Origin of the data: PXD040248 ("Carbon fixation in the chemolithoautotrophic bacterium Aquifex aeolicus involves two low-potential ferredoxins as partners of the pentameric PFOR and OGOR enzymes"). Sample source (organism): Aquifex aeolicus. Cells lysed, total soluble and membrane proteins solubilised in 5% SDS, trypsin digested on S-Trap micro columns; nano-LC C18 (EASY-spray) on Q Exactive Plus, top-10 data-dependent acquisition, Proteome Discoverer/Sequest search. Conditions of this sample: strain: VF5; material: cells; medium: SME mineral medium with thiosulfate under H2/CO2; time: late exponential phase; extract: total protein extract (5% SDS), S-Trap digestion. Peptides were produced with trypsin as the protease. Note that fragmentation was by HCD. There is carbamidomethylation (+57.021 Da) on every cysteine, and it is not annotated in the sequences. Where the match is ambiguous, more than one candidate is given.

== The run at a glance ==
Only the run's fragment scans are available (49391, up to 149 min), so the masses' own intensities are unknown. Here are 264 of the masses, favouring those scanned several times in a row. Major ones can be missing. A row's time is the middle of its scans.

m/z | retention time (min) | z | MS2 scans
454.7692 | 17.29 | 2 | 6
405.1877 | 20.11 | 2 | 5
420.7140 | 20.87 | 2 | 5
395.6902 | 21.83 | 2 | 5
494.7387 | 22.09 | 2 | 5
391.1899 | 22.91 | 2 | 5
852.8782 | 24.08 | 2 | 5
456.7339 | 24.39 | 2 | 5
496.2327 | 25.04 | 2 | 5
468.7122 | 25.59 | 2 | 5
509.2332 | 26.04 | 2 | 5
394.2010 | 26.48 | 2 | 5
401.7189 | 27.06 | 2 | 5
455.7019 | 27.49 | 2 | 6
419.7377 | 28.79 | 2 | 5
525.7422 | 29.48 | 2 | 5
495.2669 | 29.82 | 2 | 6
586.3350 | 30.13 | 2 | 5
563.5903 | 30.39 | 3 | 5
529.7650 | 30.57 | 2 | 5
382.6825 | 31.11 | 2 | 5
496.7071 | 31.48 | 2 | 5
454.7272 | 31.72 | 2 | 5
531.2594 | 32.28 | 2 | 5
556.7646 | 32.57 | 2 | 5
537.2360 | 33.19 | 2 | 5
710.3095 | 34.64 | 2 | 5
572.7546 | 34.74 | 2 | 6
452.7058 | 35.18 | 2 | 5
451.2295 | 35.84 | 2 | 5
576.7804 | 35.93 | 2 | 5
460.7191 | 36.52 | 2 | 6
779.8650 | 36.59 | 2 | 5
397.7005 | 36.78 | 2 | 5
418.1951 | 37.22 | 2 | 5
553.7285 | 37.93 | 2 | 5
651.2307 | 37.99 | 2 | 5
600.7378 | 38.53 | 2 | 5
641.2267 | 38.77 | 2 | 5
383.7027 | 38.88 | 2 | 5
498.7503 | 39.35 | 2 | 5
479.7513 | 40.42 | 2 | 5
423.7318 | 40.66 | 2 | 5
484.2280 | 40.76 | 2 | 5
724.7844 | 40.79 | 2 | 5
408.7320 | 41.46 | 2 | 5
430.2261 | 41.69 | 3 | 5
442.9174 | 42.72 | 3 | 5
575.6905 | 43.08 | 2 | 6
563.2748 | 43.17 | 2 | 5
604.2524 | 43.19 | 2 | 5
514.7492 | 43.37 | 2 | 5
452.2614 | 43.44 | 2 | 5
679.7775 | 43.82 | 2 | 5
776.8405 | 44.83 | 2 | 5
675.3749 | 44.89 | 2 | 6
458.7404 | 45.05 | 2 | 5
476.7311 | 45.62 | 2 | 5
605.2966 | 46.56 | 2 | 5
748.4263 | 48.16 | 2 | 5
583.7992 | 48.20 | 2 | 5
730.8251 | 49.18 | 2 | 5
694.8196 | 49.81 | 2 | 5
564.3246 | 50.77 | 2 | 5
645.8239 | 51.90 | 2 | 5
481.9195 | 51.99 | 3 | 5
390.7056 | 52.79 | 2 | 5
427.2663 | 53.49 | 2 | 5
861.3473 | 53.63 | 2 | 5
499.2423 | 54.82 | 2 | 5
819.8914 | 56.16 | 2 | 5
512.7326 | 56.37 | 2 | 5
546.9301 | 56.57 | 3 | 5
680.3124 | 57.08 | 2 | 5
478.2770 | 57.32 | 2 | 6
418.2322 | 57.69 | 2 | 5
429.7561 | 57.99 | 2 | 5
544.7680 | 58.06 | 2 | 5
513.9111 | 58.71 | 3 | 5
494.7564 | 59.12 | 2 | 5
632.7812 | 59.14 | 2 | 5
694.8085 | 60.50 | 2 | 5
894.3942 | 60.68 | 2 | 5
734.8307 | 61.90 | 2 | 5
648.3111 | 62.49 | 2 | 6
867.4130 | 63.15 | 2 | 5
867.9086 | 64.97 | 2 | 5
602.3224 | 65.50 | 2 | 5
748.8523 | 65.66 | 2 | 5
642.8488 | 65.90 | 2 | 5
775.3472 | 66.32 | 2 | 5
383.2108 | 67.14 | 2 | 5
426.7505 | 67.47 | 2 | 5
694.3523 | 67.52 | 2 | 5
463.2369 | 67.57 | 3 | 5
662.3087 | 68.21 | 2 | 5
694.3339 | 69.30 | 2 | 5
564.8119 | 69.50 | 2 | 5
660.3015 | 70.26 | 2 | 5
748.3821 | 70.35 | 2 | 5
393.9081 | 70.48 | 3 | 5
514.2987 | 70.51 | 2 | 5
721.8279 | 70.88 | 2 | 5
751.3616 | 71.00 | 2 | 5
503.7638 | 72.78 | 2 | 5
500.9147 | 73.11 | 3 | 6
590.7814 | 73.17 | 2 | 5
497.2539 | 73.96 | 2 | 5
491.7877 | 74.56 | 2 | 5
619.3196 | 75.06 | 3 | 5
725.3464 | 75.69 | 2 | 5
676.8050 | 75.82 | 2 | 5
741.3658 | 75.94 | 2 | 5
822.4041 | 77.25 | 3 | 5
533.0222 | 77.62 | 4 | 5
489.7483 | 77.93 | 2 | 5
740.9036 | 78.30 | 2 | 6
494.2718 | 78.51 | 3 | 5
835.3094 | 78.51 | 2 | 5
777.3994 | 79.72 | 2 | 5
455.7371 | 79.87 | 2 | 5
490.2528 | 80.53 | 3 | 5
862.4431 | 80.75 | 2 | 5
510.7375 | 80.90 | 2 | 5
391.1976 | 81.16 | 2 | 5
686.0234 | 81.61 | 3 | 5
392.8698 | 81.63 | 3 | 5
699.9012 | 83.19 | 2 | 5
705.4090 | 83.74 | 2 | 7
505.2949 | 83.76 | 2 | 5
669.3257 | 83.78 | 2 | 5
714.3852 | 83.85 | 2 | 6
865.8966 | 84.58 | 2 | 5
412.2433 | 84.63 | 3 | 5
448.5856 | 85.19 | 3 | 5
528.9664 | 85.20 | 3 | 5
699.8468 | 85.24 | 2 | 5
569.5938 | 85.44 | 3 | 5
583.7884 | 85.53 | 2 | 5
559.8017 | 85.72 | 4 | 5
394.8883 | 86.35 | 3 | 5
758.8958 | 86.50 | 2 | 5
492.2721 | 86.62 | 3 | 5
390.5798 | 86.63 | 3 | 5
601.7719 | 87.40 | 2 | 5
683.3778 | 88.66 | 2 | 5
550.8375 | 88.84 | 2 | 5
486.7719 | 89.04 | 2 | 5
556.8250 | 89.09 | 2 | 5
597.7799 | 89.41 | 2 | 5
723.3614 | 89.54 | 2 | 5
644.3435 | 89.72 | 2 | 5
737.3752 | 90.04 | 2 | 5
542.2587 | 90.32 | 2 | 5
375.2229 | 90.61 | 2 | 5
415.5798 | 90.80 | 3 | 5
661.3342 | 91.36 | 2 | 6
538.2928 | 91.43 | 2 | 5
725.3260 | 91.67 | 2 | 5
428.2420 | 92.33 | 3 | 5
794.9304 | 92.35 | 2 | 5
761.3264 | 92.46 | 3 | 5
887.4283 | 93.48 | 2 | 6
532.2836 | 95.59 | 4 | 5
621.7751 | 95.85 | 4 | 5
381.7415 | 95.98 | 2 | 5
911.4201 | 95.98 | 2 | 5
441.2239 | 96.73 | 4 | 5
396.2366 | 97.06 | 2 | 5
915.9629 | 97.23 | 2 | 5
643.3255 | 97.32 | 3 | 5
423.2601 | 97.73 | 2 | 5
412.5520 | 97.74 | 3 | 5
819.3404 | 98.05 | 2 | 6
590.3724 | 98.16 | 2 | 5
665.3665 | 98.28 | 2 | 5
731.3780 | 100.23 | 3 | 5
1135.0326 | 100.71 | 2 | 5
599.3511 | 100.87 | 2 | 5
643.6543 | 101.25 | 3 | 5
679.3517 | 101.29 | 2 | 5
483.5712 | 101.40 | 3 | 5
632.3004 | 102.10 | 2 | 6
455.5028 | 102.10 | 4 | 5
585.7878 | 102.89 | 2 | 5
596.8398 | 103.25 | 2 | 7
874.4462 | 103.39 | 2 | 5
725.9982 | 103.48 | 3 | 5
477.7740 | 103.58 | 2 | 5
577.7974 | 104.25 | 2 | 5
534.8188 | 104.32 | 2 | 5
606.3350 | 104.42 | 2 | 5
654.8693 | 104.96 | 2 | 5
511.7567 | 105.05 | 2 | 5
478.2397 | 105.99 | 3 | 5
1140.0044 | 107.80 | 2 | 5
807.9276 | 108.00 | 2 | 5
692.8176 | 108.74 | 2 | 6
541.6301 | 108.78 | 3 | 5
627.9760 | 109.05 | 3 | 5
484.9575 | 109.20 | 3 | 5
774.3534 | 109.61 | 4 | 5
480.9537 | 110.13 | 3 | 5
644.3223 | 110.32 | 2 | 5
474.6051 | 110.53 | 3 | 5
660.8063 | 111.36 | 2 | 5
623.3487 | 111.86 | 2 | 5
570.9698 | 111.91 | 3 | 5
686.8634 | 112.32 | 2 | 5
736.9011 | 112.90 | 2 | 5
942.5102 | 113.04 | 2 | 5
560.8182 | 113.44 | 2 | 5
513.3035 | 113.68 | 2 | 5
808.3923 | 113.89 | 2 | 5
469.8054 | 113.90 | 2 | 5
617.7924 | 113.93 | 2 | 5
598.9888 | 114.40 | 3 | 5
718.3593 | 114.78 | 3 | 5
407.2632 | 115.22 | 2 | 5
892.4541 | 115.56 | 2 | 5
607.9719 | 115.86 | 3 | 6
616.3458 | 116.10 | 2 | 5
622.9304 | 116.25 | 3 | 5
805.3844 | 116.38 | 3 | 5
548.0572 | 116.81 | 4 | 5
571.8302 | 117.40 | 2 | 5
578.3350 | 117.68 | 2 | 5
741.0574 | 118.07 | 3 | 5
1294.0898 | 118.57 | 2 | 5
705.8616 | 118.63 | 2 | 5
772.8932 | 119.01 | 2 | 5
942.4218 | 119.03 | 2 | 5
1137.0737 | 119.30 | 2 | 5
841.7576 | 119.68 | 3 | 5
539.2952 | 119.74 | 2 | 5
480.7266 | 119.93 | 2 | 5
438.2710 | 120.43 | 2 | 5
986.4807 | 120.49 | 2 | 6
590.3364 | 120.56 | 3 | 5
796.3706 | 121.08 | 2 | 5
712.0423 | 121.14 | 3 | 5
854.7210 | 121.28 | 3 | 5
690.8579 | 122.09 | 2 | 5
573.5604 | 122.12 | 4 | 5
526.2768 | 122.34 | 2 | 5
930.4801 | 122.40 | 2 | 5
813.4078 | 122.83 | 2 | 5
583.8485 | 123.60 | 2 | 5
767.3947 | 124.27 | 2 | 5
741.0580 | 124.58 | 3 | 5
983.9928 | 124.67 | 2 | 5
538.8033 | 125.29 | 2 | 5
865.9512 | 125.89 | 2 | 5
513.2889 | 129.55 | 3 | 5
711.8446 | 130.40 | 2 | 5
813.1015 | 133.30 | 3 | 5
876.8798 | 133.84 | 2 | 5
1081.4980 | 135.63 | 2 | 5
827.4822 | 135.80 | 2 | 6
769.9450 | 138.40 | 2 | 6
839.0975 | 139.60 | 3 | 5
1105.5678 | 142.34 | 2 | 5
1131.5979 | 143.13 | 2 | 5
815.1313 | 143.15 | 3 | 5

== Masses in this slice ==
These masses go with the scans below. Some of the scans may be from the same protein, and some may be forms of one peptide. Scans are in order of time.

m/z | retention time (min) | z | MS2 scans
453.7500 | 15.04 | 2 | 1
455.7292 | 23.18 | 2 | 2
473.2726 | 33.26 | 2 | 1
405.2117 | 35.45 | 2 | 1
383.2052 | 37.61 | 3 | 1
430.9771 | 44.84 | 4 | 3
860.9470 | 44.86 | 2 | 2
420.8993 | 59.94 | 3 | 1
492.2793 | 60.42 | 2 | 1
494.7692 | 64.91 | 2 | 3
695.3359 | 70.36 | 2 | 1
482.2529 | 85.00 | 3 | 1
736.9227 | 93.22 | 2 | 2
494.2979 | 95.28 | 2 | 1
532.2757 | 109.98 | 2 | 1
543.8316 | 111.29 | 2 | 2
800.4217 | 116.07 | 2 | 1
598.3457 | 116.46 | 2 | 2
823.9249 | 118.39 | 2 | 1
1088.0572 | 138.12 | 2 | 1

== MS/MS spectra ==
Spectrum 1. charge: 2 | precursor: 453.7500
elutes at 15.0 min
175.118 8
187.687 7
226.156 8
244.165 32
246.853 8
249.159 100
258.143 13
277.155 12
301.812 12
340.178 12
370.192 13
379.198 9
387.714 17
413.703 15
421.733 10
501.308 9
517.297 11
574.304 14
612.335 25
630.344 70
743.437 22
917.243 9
Candidate sequences: {"YIEEKPK": "98%"}
Source protein: ATP-dependent zinc metalloprotease FtsH (ftsH, O67077)
Fragment ions: 249.159 a2+ | 630.344 y5+ | 244.165 y2+ | 612.335 y5-H2O+ | 743.437 y6+ | 258.143 internal EK | 277.155 b2+ | 501.308 y4+ | 226.156 y2-H2O+

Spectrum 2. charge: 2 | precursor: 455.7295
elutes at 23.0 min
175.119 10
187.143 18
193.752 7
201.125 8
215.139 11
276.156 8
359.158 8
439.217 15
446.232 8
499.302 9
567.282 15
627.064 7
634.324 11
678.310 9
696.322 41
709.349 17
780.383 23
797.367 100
Candidate sequences: {"ITEQYEK": "99%"}
Source protein: ATP-dependent zinc metalloprotease FtsH (ftsH, O67077)
Fragment ions: 797.367 y6+ | 696.322 y5+ | 187.143 a2+ | 439.217 y3+ | 567.282 y4+ | 215.139 b2+ | 678.310 y5-H2O+ | 359.158 internal TEQ | 276.156 y2+

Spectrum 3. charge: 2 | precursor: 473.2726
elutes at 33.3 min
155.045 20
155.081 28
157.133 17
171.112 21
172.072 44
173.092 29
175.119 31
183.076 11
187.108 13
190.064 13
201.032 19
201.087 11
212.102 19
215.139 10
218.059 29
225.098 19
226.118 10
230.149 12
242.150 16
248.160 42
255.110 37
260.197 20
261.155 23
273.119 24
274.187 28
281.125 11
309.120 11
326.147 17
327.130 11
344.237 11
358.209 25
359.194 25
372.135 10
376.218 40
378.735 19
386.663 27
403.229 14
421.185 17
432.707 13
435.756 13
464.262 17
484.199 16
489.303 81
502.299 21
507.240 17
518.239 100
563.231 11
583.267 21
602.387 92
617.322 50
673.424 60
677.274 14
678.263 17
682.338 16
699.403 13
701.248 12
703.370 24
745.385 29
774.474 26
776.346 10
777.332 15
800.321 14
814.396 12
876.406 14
Candidate sequences: {"GNTAIIQTK": "99%"}
Source protein: ATP-dependent zinc metalloprotease FtsH (ftsH, O67077)
Fragment ions: 602.387 y5+ | 489.303 y4+ | 673.424 y6+ | 172.072 b2+ | 248.160 y2+ | 376.218 y3+ | 255.110 b3-H2O+ | 774.474 y7+ | 359.194 y3-NH3+ | 358.209 y3-H2O+ | 273.119 b3+ | 155.045 b2-NH3+ | 378.735 y7-H2O++ | 326.147 b4-H2O+ | 464.262 p-H2O++ | 435.756 y8-H2O++ | 230.149 y2-H2O+ | 327.130 b4-NH3+

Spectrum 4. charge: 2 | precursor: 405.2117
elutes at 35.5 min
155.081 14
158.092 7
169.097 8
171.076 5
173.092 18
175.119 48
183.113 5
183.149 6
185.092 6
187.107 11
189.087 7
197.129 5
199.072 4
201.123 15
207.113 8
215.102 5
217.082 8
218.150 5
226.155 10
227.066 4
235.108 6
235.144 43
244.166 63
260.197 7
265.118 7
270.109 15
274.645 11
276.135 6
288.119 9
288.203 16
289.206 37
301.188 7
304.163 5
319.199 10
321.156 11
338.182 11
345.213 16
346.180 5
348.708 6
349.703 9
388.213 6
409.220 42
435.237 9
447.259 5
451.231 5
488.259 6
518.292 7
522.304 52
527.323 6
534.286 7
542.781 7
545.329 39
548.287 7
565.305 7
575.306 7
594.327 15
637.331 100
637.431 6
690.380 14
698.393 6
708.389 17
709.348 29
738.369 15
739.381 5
Candidate sequences: {"ATDLAYR": "99%"}
Source protein: ATP-dependent zinc metalloprotease FtsH (ftsH, O67077)
Fragment ions: 637.331 y5+ | 522.304 y4+ | 175.119 y1+ | 409.220 y3+ | 173.092 b2+ | 270.109 b3-H2O+ | 155.081 b2-H2O+ | 338.182 y2+ | 321.156 y2-NH3+ | 288.119 b3+ | 158.092 y1-NH3+

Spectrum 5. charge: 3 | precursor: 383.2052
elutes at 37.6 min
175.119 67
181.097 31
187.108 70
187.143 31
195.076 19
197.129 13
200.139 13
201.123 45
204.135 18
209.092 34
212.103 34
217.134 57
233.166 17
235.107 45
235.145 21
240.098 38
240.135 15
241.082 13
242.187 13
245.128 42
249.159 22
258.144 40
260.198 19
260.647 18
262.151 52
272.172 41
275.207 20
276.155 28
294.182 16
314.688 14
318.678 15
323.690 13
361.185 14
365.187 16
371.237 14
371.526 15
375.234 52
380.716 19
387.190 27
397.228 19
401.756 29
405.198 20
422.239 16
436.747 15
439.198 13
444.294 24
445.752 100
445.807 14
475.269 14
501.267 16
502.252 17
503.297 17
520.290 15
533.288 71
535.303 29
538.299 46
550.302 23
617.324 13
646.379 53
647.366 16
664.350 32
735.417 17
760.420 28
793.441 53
Candidate sequences: {"EQPFIKEEK": "99%"}
Source protein: Elongation factor Ts (tsf, O66930)
Fragment ions: 445.752 y7++ | 533.288 y4+ | 793.441 y6+ | 646.379 y5+ | 258.144 y2-H2O+ | 240.098 b2-H2O+ | 276.155 y2+ | 387.190 y3-H2O+ | 405.198 y3+ | 397.228 y6++ | 501.267 y8-NH3++ | 436.747 y7-H2O++ | 314.688 y5-H2O++ | 241.082 b2-NH3+ | 323.690 y5++

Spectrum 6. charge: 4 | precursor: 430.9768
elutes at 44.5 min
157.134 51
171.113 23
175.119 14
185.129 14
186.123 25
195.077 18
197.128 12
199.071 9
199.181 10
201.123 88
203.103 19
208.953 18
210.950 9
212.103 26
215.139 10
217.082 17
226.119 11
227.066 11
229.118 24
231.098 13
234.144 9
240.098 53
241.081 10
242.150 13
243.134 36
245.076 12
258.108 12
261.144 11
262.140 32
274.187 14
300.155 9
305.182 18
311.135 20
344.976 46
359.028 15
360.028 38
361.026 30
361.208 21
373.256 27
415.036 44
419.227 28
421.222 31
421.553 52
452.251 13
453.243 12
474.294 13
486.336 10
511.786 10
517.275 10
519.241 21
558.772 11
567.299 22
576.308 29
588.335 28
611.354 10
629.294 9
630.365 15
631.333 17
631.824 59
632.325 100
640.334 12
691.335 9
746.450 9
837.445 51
Candidate sequences: {"EQALQEGKPEHIVDK": "99%"}
Source protein: Elongation factor Ts (tsf, O66930)
Fragment ions: 631.824 y11-NH3++ | 240.098 b2-H2O+ | 837.445 y7+ | 262.140 y2+ | 576.308 y10++ | 419.227 y7++ | 567.299 y10-H2O++ | 361.208 y3+ | 311.135 b3-H2O+ | 631.333 y11-H2O++ | 474.294 y4+ | 258.108 b2+ | 640.334 y11++ | 511.786 y9++ | 241.081 b2-NH3+ | 611.354 y5+

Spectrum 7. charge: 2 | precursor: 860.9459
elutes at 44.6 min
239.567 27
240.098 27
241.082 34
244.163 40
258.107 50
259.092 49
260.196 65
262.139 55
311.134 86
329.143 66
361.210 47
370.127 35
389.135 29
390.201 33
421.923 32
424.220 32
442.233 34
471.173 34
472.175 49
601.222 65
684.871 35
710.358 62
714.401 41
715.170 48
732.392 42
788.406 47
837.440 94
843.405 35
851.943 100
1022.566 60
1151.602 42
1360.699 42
Same neutral mass as scan 6, at another charge and at about the same time. The peaks in common include that scan's b2+, y2+, y3+ and y7+.
Candidate sequences: {"EQALQEGKPEHIVDK": "99%"}
Source protein: Elongation factor Ts (tsf, O66930)
Fragment ions: 851.943 p-H2O++ | 837.440 y7+ | 311.134 b3-H2O+ | 329.143 b3+ | 1022.566 y9+ | 262.139 y2+ | 258.107 b2+ | 361.210 y3+ | 1151.602 y10+ | 732.392 y13++ | 1360.699 b12+ | 442.233 b4+ | 241.082 b2-NH3+ | 424.220 b4-H2O+ | 240.098 b2-H2O+

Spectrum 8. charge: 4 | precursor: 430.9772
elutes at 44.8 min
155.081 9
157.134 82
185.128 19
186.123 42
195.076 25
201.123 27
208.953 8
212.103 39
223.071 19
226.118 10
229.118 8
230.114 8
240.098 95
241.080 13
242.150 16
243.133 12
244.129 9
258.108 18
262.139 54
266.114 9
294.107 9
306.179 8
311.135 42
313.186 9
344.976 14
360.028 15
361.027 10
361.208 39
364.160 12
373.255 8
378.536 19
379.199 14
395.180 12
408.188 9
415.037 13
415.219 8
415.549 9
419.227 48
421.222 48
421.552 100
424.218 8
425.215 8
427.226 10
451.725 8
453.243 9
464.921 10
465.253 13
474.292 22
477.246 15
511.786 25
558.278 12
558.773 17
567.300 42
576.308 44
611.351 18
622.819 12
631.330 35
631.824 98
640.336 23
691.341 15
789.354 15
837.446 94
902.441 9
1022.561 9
Same precursor as scan 6 and at about the same time. Shared peaks include that scan's y3+, y4+, y5+, y7+, y7++, y9++, y10++ and y11++.
Candidate sequences: {"EQALQEGKPEHIVDK": "99%"}
Source protein: Elongation factor Ts (tsf, O66930)
Fragment ions: 631.824 y11-NH3++ | 240.098 b2-H2O+ | 837.446 y7+ | 157.134 internal AL-CO | 262.139 y2+ | 419.227 y7++ | 576.308 y10++ | 567.300 y10-H2O++ | 311.135 b3-H2O+ | 186.123 internal GK | 361.208 y3+ | 631.330 y11-H2O++ | 511.786 y9++ | 640.336 y11++ | 474.292 y4+ | 185.128 internal AL | 258.108 b2+ | 611.351 y5+ | 242.150 internal LQ | 691.341 internal PEHIVD | 477.246 internal PEHI | 465.253 y12+++ isotope | 241.080 b2-NH3+ | 364.160 internal PEH | 464.921 y12+++ | 427.226 y11+++ | 1022.561 y9+ | 313.186 internal QAL | 244.129 y2-H2O+ | 230.114 a2+ | 306.179 y5++ | 424.218 b4-H2O+

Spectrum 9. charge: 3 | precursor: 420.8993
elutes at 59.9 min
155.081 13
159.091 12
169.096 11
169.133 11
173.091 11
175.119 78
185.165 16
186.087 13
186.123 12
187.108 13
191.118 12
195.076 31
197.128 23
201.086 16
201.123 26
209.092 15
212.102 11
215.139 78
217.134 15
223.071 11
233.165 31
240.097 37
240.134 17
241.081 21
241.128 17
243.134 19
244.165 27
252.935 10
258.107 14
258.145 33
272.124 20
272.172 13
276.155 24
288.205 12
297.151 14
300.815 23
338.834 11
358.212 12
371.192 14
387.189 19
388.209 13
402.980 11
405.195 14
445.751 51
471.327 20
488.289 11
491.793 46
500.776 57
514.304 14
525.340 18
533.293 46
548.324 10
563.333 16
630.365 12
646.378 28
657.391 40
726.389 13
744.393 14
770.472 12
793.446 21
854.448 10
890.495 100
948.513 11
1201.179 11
Against scan 5, the neutral mass is about 113.08 Da heavier. Shared peaks include scan 5's y2+, y3+, y4+, y5+, y6+ and y7++.
Candidate sequences: {"LEQPFIKEEK": "99%"}
Source protein: Elongation factor Ts (tsf, O66930)
Fragment ions: 890.495 y7+ | 215.139 a2+ | 500.776 y8-H2O++ | 445.751 y7++ | 533.293 y4+ | 258.145 y2-H2O+ | 646.378 y5+ | 276.155 y2+ | 793.446 y6+ | 243.134 b2+ | 387.189 y3-H2O+ | 744.393 internal PFIKEE | 405.195 y3+ | 371.192 b3+ | 358.212 internal PFI

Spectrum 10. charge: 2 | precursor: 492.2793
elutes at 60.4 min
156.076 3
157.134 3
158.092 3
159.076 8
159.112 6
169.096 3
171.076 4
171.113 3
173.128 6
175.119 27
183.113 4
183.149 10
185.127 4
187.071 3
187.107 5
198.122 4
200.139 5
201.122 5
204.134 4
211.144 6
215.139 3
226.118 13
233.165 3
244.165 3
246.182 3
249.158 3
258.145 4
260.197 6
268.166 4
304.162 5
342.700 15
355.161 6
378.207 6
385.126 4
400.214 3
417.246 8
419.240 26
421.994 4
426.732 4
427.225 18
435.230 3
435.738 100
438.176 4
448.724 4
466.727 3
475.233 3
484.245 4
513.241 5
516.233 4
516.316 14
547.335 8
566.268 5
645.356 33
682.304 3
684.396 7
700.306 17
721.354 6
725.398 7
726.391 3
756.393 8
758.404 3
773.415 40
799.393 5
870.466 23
Candidate sequences: {"IPQEVLER": "99%"}
Source protein: Elongation factor Ts (tsf, O66930)
Fragment ions: 435.738 y7++ | 773.415 y6+ | 645.356 y5+ | 175.119 y1+ | 870.466 y7+ | 427.225 y7-NH3++ | 516.316 y4+ | 226.118 internal PQ | 183.149 a2+ | 417.246 y3+ | 756.393 y6-NH3+ | 378.207 y6-H2O++ | 211.144 b2+ | 355.161 internal PQE | 304.162 y2+ | 426.732 y7-H2O++ | 198.122 internal PQ-CO | 158.092 y1-NH3+

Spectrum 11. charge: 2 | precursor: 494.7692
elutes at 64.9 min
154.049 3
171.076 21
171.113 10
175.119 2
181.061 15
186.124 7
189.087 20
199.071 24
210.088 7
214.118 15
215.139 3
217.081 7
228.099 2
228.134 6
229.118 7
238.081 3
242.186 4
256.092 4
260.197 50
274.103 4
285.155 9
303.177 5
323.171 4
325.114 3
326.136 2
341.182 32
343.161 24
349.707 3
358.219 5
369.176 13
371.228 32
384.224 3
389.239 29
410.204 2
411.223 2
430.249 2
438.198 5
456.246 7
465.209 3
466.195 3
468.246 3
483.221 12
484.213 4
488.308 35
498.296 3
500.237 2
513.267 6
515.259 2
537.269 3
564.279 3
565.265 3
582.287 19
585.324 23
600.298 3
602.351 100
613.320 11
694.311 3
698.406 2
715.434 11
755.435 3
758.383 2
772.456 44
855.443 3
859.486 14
Candidate sequences: {"ESGLNVEIK": "99%"}
Source protein: Elongation factor Ts (tsf, O66930)
Fragment ions: 602.351 y5+ | 260.197 y2+ | 772.456 y7+ | 488.308 y4+ | 371.228 y3-H2O+ | 389.239 y3+ | 343.161 internal NVE | 199.071 b2-H2O+ | 585.324 y5-NH3+ | 189.087 a2+ | 582.287 b6-H2O+ | 214.118 internal NV | 859.486 y8+ | 369.176 b4-H2O+ | 483.221 b5-H2O+ | 715.434 y6+ | 171.113 internal GL | 285.155 internal GLN | 217.081 b2+ | 186.124 internal NV-CO | 229.118 internal VE | 456.246 internal LNVE | 228.134 internal LN | 358.219 y6++ | 256.092 b3-H2O+ | 242.186 y2-H2O+ | 274.103 b3+ | 755.435 y7-NH3+ | 349.707 y6-NH3++ | 384.224 internal GLNV | 600.298 b6+ | 698.406 y6-NH3+ | 430.249 y8++

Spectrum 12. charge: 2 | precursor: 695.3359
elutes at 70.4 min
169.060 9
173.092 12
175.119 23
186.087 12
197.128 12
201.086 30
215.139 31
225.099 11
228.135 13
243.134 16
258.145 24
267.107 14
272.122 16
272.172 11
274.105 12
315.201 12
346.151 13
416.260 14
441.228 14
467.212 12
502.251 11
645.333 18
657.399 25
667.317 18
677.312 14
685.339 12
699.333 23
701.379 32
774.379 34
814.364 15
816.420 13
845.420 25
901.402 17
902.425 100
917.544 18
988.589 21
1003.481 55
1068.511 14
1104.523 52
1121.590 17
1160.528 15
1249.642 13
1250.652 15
Candidate sequences: {"DGITTGAENDLQR": "99%"}
Source protein: ATP-dependent zinc metalloprotease FtsH (ftsH, O67077)
Fragment ions: 902.425 y8+ | 1003.481 y9+ | 1104.523 y10+ | 774.379 y6+ | 215.139 internal IT | 201.086 internal AE | 845.420 y7+ | 258.145 a3+ | 175.119 y1+ | 645.333 y5+ | 416.260 y3+ | 173.092 internal AE-CO | 197.128 internal IT-H2O | 502.251 y9++

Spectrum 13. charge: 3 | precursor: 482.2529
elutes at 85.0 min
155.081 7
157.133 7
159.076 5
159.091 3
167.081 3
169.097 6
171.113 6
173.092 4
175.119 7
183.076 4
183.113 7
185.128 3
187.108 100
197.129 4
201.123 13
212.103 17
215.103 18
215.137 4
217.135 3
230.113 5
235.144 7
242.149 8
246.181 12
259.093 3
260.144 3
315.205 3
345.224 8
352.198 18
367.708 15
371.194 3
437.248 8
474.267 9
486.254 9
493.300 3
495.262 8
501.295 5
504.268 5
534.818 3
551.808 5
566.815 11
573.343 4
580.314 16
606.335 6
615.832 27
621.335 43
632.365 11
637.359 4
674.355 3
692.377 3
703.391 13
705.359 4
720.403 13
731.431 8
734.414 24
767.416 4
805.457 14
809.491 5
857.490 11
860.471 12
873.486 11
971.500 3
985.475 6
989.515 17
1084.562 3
Candidate sequences: {"DVAGIEEVKEEVK": "90%"}
Source protein: ATP-dependent zinc metalloprotease FtsH (ftsH, O67077)
Fragment ions: 187.108 a2+ | 615.832 y11++ | 215.103 b2+ | 989.515 y8+ | 580.314 y10++ | 246.181 y2+ | 860.471 y7+ | 632.365 y5+ | 486.254 y4-H2O+ | 242.149 internal AGI | 495.262 y8++ | 731.431 y6+ | 504.268 y4+ | 551.808 y9++ | 971.500 y8-H2O+ | 371.194 internal AGIE

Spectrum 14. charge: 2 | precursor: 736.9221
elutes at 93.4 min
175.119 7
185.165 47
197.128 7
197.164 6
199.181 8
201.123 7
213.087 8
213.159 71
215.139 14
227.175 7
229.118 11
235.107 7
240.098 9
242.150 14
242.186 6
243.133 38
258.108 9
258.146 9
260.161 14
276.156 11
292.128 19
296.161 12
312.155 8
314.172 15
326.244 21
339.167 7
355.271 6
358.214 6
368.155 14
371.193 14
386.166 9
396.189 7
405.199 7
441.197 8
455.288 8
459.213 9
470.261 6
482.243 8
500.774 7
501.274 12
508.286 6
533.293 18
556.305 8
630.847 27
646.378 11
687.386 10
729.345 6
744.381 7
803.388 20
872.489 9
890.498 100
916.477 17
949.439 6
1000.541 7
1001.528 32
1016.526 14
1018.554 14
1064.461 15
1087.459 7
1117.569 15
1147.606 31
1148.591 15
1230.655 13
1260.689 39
Compared with scan 9, the neutral mass is about 212.15 Da heavier. Shared peaks include scan 9's y2+, y3+, y4+, y5+ and y7+. Moved by the same mass: that scan's b2+ to 455.288 (b4+ here).
Candidate sequences: {"VLLEQPFIKEEK": "99%"}
Source protein: Elongation factor Ts (tsf, O66930)
Fragment ions: 890.498 y7+ | 213.159 b2+ | 185.165 a2+ | 1260.689 y10+ | 243.133 internal LE | 1001.528 y8-NH3+ | 1147.606 y9+ | 630.847 y10++ | 326.244 b3+ | 533.293 y4+ | 1018.554 y8+ | 371.193 internal LEQ | 215.139 internal LE-CO | 501.274 y8-NH3++ | 276.156 y2+ | 646.378 y5+ | 687.386 y11++ | 258.108 internal EQ | 258.146 y2-H2O+ | 872.489 y7-H2O+ | 240.098 internal EQ-H2O | 455.288 b4+ | 199.181 internal LL-CO | 500.774 y8-H2O++ | 227.175 internal LL | 1000.541 y8-H2O+ | 405.199 y3+ | 358.214 internal PFI | 242.186 internal IK

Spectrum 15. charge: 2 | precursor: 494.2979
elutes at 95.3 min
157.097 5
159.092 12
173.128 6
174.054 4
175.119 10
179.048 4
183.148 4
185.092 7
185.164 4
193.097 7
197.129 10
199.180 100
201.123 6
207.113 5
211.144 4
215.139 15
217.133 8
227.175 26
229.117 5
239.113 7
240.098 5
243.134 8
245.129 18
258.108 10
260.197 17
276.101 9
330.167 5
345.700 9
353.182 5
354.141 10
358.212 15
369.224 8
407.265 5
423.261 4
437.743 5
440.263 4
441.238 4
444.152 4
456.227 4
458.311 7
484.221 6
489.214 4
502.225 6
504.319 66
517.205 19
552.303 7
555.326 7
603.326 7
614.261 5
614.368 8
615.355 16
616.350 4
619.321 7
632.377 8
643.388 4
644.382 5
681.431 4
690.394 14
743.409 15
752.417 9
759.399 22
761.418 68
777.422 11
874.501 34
Candidate sequences: {"LLEQPFIK": "99%"}
Source protein: Elongation factor Ts (tsf, O66930)
Fragment ions: 199.180 a2+ | 761.418 y6+ | 504.319 y4+ | 874.501 y7+ | 227.175 b2+ | 245.129 internal PF | 260.197 y2+ | 615.355 y5-NH3+ | 215.139 internal LE-CO | 743.409 y6-H2O+ | 358.212 internal PFI | 258.108 internal EQ | 243.134 internal LE | 217.133 internal PF-CO | 632.377 y5+ | 240.098 internal EQ-H2O | 407.265 y3+

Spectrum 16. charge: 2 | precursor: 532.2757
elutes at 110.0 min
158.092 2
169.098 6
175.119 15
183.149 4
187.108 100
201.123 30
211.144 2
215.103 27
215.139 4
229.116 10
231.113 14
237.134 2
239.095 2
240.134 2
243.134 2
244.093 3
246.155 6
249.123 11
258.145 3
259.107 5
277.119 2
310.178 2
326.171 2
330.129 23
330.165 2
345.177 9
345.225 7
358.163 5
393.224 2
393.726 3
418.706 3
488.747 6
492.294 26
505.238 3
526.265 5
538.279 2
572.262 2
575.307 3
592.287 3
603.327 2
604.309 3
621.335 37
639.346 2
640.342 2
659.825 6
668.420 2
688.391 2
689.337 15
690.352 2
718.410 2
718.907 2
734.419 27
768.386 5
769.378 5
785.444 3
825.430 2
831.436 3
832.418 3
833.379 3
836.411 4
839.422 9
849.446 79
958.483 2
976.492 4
Candidate sequences: {"DVDLEFVAR": "99%"}
Source protein: ATP-dependent zinc metalloprotease FtsH (ftsH, O67077)
Fragment ions: 187.108 a2+ | 849.446 y7+ | 621.335 y5+ | 201.123 internal DL-CO | 734.419 y6+ | 215.103 b2+ | 492.294 y4+ | 330.129 b3+ | 175.119 y1+ | 249.123 internal EF-CO | 229.116 internal DL | 345.225 y3+ | 246.155 y2+ | 259.107 internal EF-H2O | 358.163 internal DLE | 215.139 internal LE-CO | 604.309 y5-NH3+ | 831.436 y7-H2O+ | 832.418 y7-NH3+ | 277.119 internal EF | 243.134 internal LE | 603.327 y5-H2O+ | 158.092 y1-NH3+ | 572.262 b5+

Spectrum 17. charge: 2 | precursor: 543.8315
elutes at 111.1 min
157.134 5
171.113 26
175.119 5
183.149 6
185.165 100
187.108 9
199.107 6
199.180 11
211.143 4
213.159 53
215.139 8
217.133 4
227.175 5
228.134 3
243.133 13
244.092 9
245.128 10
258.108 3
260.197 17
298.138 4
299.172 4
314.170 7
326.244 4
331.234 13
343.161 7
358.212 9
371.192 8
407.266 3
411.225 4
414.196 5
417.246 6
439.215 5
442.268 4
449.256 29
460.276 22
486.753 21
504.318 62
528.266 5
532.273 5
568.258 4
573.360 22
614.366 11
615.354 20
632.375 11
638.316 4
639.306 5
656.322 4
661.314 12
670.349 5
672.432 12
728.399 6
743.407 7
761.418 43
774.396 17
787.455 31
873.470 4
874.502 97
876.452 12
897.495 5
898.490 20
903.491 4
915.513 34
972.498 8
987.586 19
Against scan 15, this peptide measures about 99.07 Da heavier. Recurring here: scan 15's y2+, y3+, y4+, y5+, y6+ and y7+. Shifted by that mass: that scan's b2+ to 326.244 (b3+ here).
Candidate sequences: {"VLLEQPFIK": "99%"}
Source protein: Elongation factor Ts (tsf, O66930)
Fragment ions: 185.165 a2+ | 874.502 y7+ | 504.318 y4+ | 213.159 b2+ | 761.418 y6+ | 615.354 y5-NH3+ | 987.586 y8+ | 260.197 y2+ | 243.133 internal LE | 199.180 internal LL-CO | 632.375 y5+ | 245.128 internal PF | 358.212 internal PFI | 215.139 internal LE-CO | 371.192 internal LEQ | 743.407 y6-H2O+ | 227.175 internal LL | 326.244 b3+ | 217.133 internal PF-CO | 407.266 y3+ | 258.108 internal EQ
Probably co-isolated: LPTLEDLER [z=2] - 175.119 y1+ | 211.143 b2+ | 417.246 y3+ | 532.273 y4+ | 661.314 y5+ | 774.396 y6+ | 972.498 y8+

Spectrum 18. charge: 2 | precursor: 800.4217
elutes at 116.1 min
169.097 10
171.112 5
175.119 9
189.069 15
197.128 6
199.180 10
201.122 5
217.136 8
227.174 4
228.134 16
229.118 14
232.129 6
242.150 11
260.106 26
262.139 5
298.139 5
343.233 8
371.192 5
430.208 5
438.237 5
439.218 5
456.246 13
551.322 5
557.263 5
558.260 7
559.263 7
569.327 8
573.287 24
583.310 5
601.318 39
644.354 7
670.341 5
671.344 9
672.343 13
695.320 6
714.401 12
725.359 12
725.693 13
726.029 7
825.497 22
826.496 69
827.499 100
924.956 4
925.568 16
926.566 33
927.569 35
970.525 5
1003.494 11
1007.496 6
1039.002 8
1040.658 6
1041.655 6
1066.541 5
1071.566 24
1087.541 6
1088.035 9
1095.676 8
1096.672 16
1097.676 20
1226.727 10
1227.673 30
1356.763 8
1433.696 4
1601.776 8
Candidate sequences: {"GMALGVTQQLPIEDK": "99%"}
Source protein: ATP-dependent zinc metalloprotease FtsH (ftsH, O67077)
Fragment ions: 601.318 y5+ | 260.106 b3+ | 1071.566 y9+ | 189.069 b2+ | 714.401 y6+ | 583.310 y5-H2O+ | 430.208 b5+ | 970.525 y8+ | 262.139 y2+

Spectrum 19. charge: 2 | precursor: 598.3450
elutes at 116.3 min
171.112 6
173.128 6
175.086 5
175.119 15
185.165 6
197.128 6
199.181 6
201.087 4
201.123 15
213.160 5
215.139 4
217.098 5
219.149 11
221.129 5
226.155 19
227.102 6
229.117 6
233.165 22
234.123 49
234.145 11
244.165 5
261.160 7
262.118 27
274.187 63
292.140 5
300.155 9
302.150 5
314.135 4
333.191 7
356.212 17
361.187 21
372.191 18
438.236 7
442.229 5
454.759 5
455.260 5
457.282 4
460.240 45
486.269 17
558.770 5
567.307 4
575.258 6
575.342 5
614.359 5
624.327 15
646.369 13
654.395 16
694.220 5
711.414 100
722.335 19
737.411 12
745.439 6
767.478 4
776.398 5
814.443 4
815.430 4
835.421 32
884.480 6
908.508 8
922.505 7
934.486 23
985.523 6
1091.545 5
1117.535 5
Candidate sequences: {"(-17.03)-QIFIPKPDVR": "99%"}
Source protein: ATP-dependent zinc metalloprotease FtsH (ftsH, O67077)
Fragment ions: 711.414 y6+ | 274.187 y2+ | 372.191 b3+ | 356.212 y6++ | 486.269 y4+ | 175.119 y1+ | 438.236 internal PKPD | 922.505 b8+ | 197.128 a2+ | 614.359 y5+

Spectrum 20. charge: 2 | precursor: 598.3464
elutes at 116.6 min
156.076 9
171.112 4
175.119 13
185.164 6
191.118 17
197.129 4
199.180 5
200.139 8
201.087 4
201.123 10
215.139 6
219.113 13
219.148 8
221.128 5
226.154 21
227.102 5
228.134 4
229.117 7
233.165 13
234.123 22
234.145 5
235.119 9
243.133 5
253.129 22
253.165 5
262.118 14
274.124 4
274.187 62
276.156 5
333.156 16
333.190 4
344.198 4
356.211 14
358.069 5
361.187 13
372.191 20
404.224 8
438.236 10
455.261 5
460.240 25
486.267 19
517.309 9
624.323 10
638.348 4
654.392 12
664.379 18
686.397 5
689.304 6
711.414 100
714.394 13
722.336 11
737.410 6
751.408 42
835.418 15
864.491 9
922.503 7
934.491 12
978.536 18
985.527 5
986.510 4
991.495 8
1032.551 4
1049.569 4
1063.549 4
Same precursor as scan 19 and at about the same time. Recurring here: that scan's b3+, b8+, y1+, y2+, y4+, y6+ and y6++.
Candidate sequences: {"(-17.03)-QIFIPKPDVR": "98%"}
Source protein: ATP-dependent zinc metalloprotease FtsH (ftsH, O67077)
Fragment ions: 711.414 y6+ | 274.187 y2+ | 372.191 b3+ | 486.267 y4+ | 356.211 y6++ | 175.119 y1+ | 438.236 internal PKPD | 922.503 b8+ | 197.129 a2+ | 344.198 a3+

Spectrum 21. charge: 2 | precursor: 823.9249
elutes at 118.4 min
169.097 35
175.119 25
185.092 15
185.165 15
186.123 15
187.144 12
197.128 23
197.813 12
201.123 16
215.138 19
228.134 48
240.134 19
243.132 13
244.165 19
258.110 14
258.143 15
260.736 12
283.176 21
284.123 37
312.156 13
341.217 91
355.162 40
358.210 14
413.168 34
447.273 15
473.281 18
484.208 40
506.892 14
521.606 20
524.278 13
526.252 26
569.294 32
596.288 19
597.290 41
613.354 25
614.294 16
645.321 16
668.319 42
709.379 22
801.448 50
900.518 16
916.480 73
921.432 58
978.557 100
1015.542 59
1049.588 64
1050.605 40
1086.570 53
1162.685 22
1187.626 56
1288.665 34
Candidate sequences: {"LGGMTTAVDTSPDLLR": "99%"}
Source protein: ATP-dependent zinc metalloprotease FtsH (ftsH, O67077)
Fragment ions: 916.480 y8+ | 1015.542 y9+ | 1187.626 y11+ | 1086.570 y10+ | 801.448 y7+ | 228.134 b3+ | 1288.665 y12+ | 175.119 y1+ | 614.294 b7-H2O+

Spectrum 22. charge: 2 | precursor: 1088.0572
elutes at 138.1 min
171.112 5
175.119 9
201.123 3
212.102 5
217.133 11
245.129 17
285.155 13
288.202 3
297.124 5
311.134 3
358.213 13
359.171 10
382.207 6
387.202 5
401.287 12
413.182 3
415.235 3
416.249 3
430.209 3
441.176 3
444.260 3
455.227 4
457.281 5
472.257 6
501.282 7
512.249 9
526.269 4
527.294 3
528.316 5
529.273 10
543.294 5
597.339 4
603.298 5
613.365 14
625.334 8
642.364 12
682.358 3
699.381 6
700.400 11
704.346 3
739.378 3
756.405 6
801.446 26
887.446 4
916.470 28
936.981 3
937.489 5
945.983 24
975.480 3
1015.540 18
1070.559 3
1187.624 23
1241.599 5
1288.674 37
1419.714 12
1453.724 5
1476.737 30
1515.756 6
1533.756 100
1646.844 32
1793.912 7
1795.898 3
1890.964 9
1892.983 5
Against scan 21, this peptide measures about 528.26 Da heavier. Recurring here: that scan's y1+, y7+, y8+, y9+, y11+ and y12+. Moved by the same mass: scan 21's b3+ to 756.405 (b8+ here).
Candidate sequences: {"VANPFLGGMTTAVDTSPDLLR": "99%"}
Source protein: ATP-dependent zinc metalloprotease FtsH (ftsH, O67077)
Fragment ions: 1533.756 y15+ | 1288.674 y12+ | 1646.844 y16+ | 1476.737 y14+ | 916.470 y8+ | 801.446 y7+ | 945.983 y18++ | 1187.624 y11+ | 1015.540 y9+ | 245.129 internal PF | 613.365 y5+ | 285.155 b3+ | 358.213 internal PFL | 401.287 y3+ | 642.364 b6+ | 1419.714 y13+ | 700.400 y6+ | 217.133 internal PF-CO | 529.273 b5+ | 359.171 internal NPF | 512.249 b5-NH3+ | 1890.964 y18+ | 175.119 y1+ | 625.334 b6-NH3+ | 1793.912 y17+ | 501.282 a5+ | 472.257 internal NPFL | 756.405 b8+ | 382.207 b4+ | 699.381 b7+ | 1515.756 y15-H2O+ | 171.112 b2+ | 937.489 y18-H2O++ isotope | 212.102 internal NP | 603.298 internal PFLGGM | 887.446 b9+ | 739.378 b8-NH3+ | 682.358 b7-NH3+ | 936.981 y18-H2O++ | 415.235 internal PFLG | 288.202 y2+ | 430.209 internal ANPF

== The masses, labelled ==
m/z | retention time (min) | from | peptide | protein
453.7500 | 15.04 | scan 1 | YIEEKPK | ftsH
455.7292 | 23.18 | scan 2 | ITEQYEK | ftsH
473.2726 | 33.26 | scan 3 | GNTAIIQTK | ftsH
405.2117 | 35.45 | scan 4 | ATDLAYR | ftsH
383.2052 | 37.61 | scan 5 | EQPFIKEEK | tsf
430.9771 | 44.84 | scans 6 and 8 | EQALQEGKPEHIVDK | tsf
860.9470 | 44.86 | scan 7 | EQALQEGKPEHIVDK | tsf
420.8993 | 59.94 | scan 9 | LEQPFIKEEK | tsf
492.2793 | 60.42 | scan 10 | IPQEVLER | tsf
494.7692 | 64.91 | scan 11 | ESGLNVEIK | tsf
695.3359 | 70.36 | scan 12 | DGITTGAENDLQR | ftsH
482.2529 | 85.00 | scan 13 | DVAGIEEVKEEVK | ftsH
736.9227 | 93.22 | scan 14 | VLLEQPFIKEEK | tsf
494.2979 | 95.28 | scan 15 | LLEQPFIK | tsf
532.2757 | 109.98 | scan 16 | DVDLEFVAR | ftsH
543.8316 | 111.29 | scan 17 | VLLEQPFIK | tsf
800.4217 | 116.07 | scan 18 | GMALGVTQQLPIEDK | ftsH
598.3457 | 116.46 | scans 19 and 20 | (-17.03)-QIFIPKPDVR | ftsH
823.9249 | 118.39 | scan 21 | LGGMTTAVDTSPDLLR | ftsH
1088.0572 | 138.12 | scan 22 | VANPFLGGMTTAVDTSPDLLR | ftsH

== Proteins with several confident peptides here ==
- Scans 1, 2, 3, 4, 12, 13, 16, 18, 19, 20, 21 and 22: 11 peptides of ATP-dependent zinc metalloprotease FtsH (ftsH, O67077). These scans cover residues 55-63, 145-151, 156-168, 320-329, 347-355, 444-458, 487-506, 525-545 and 555-561 of its 634 residues.
- Scans 5, 6, 7, 8, 9, 10, 11, 14, 15 and 17: 8 peptides of Elongation factor Ts (tsf, O66930). These scans cover residues 210-217, 224-238, 252-263 and 272-280 of its 290 residues.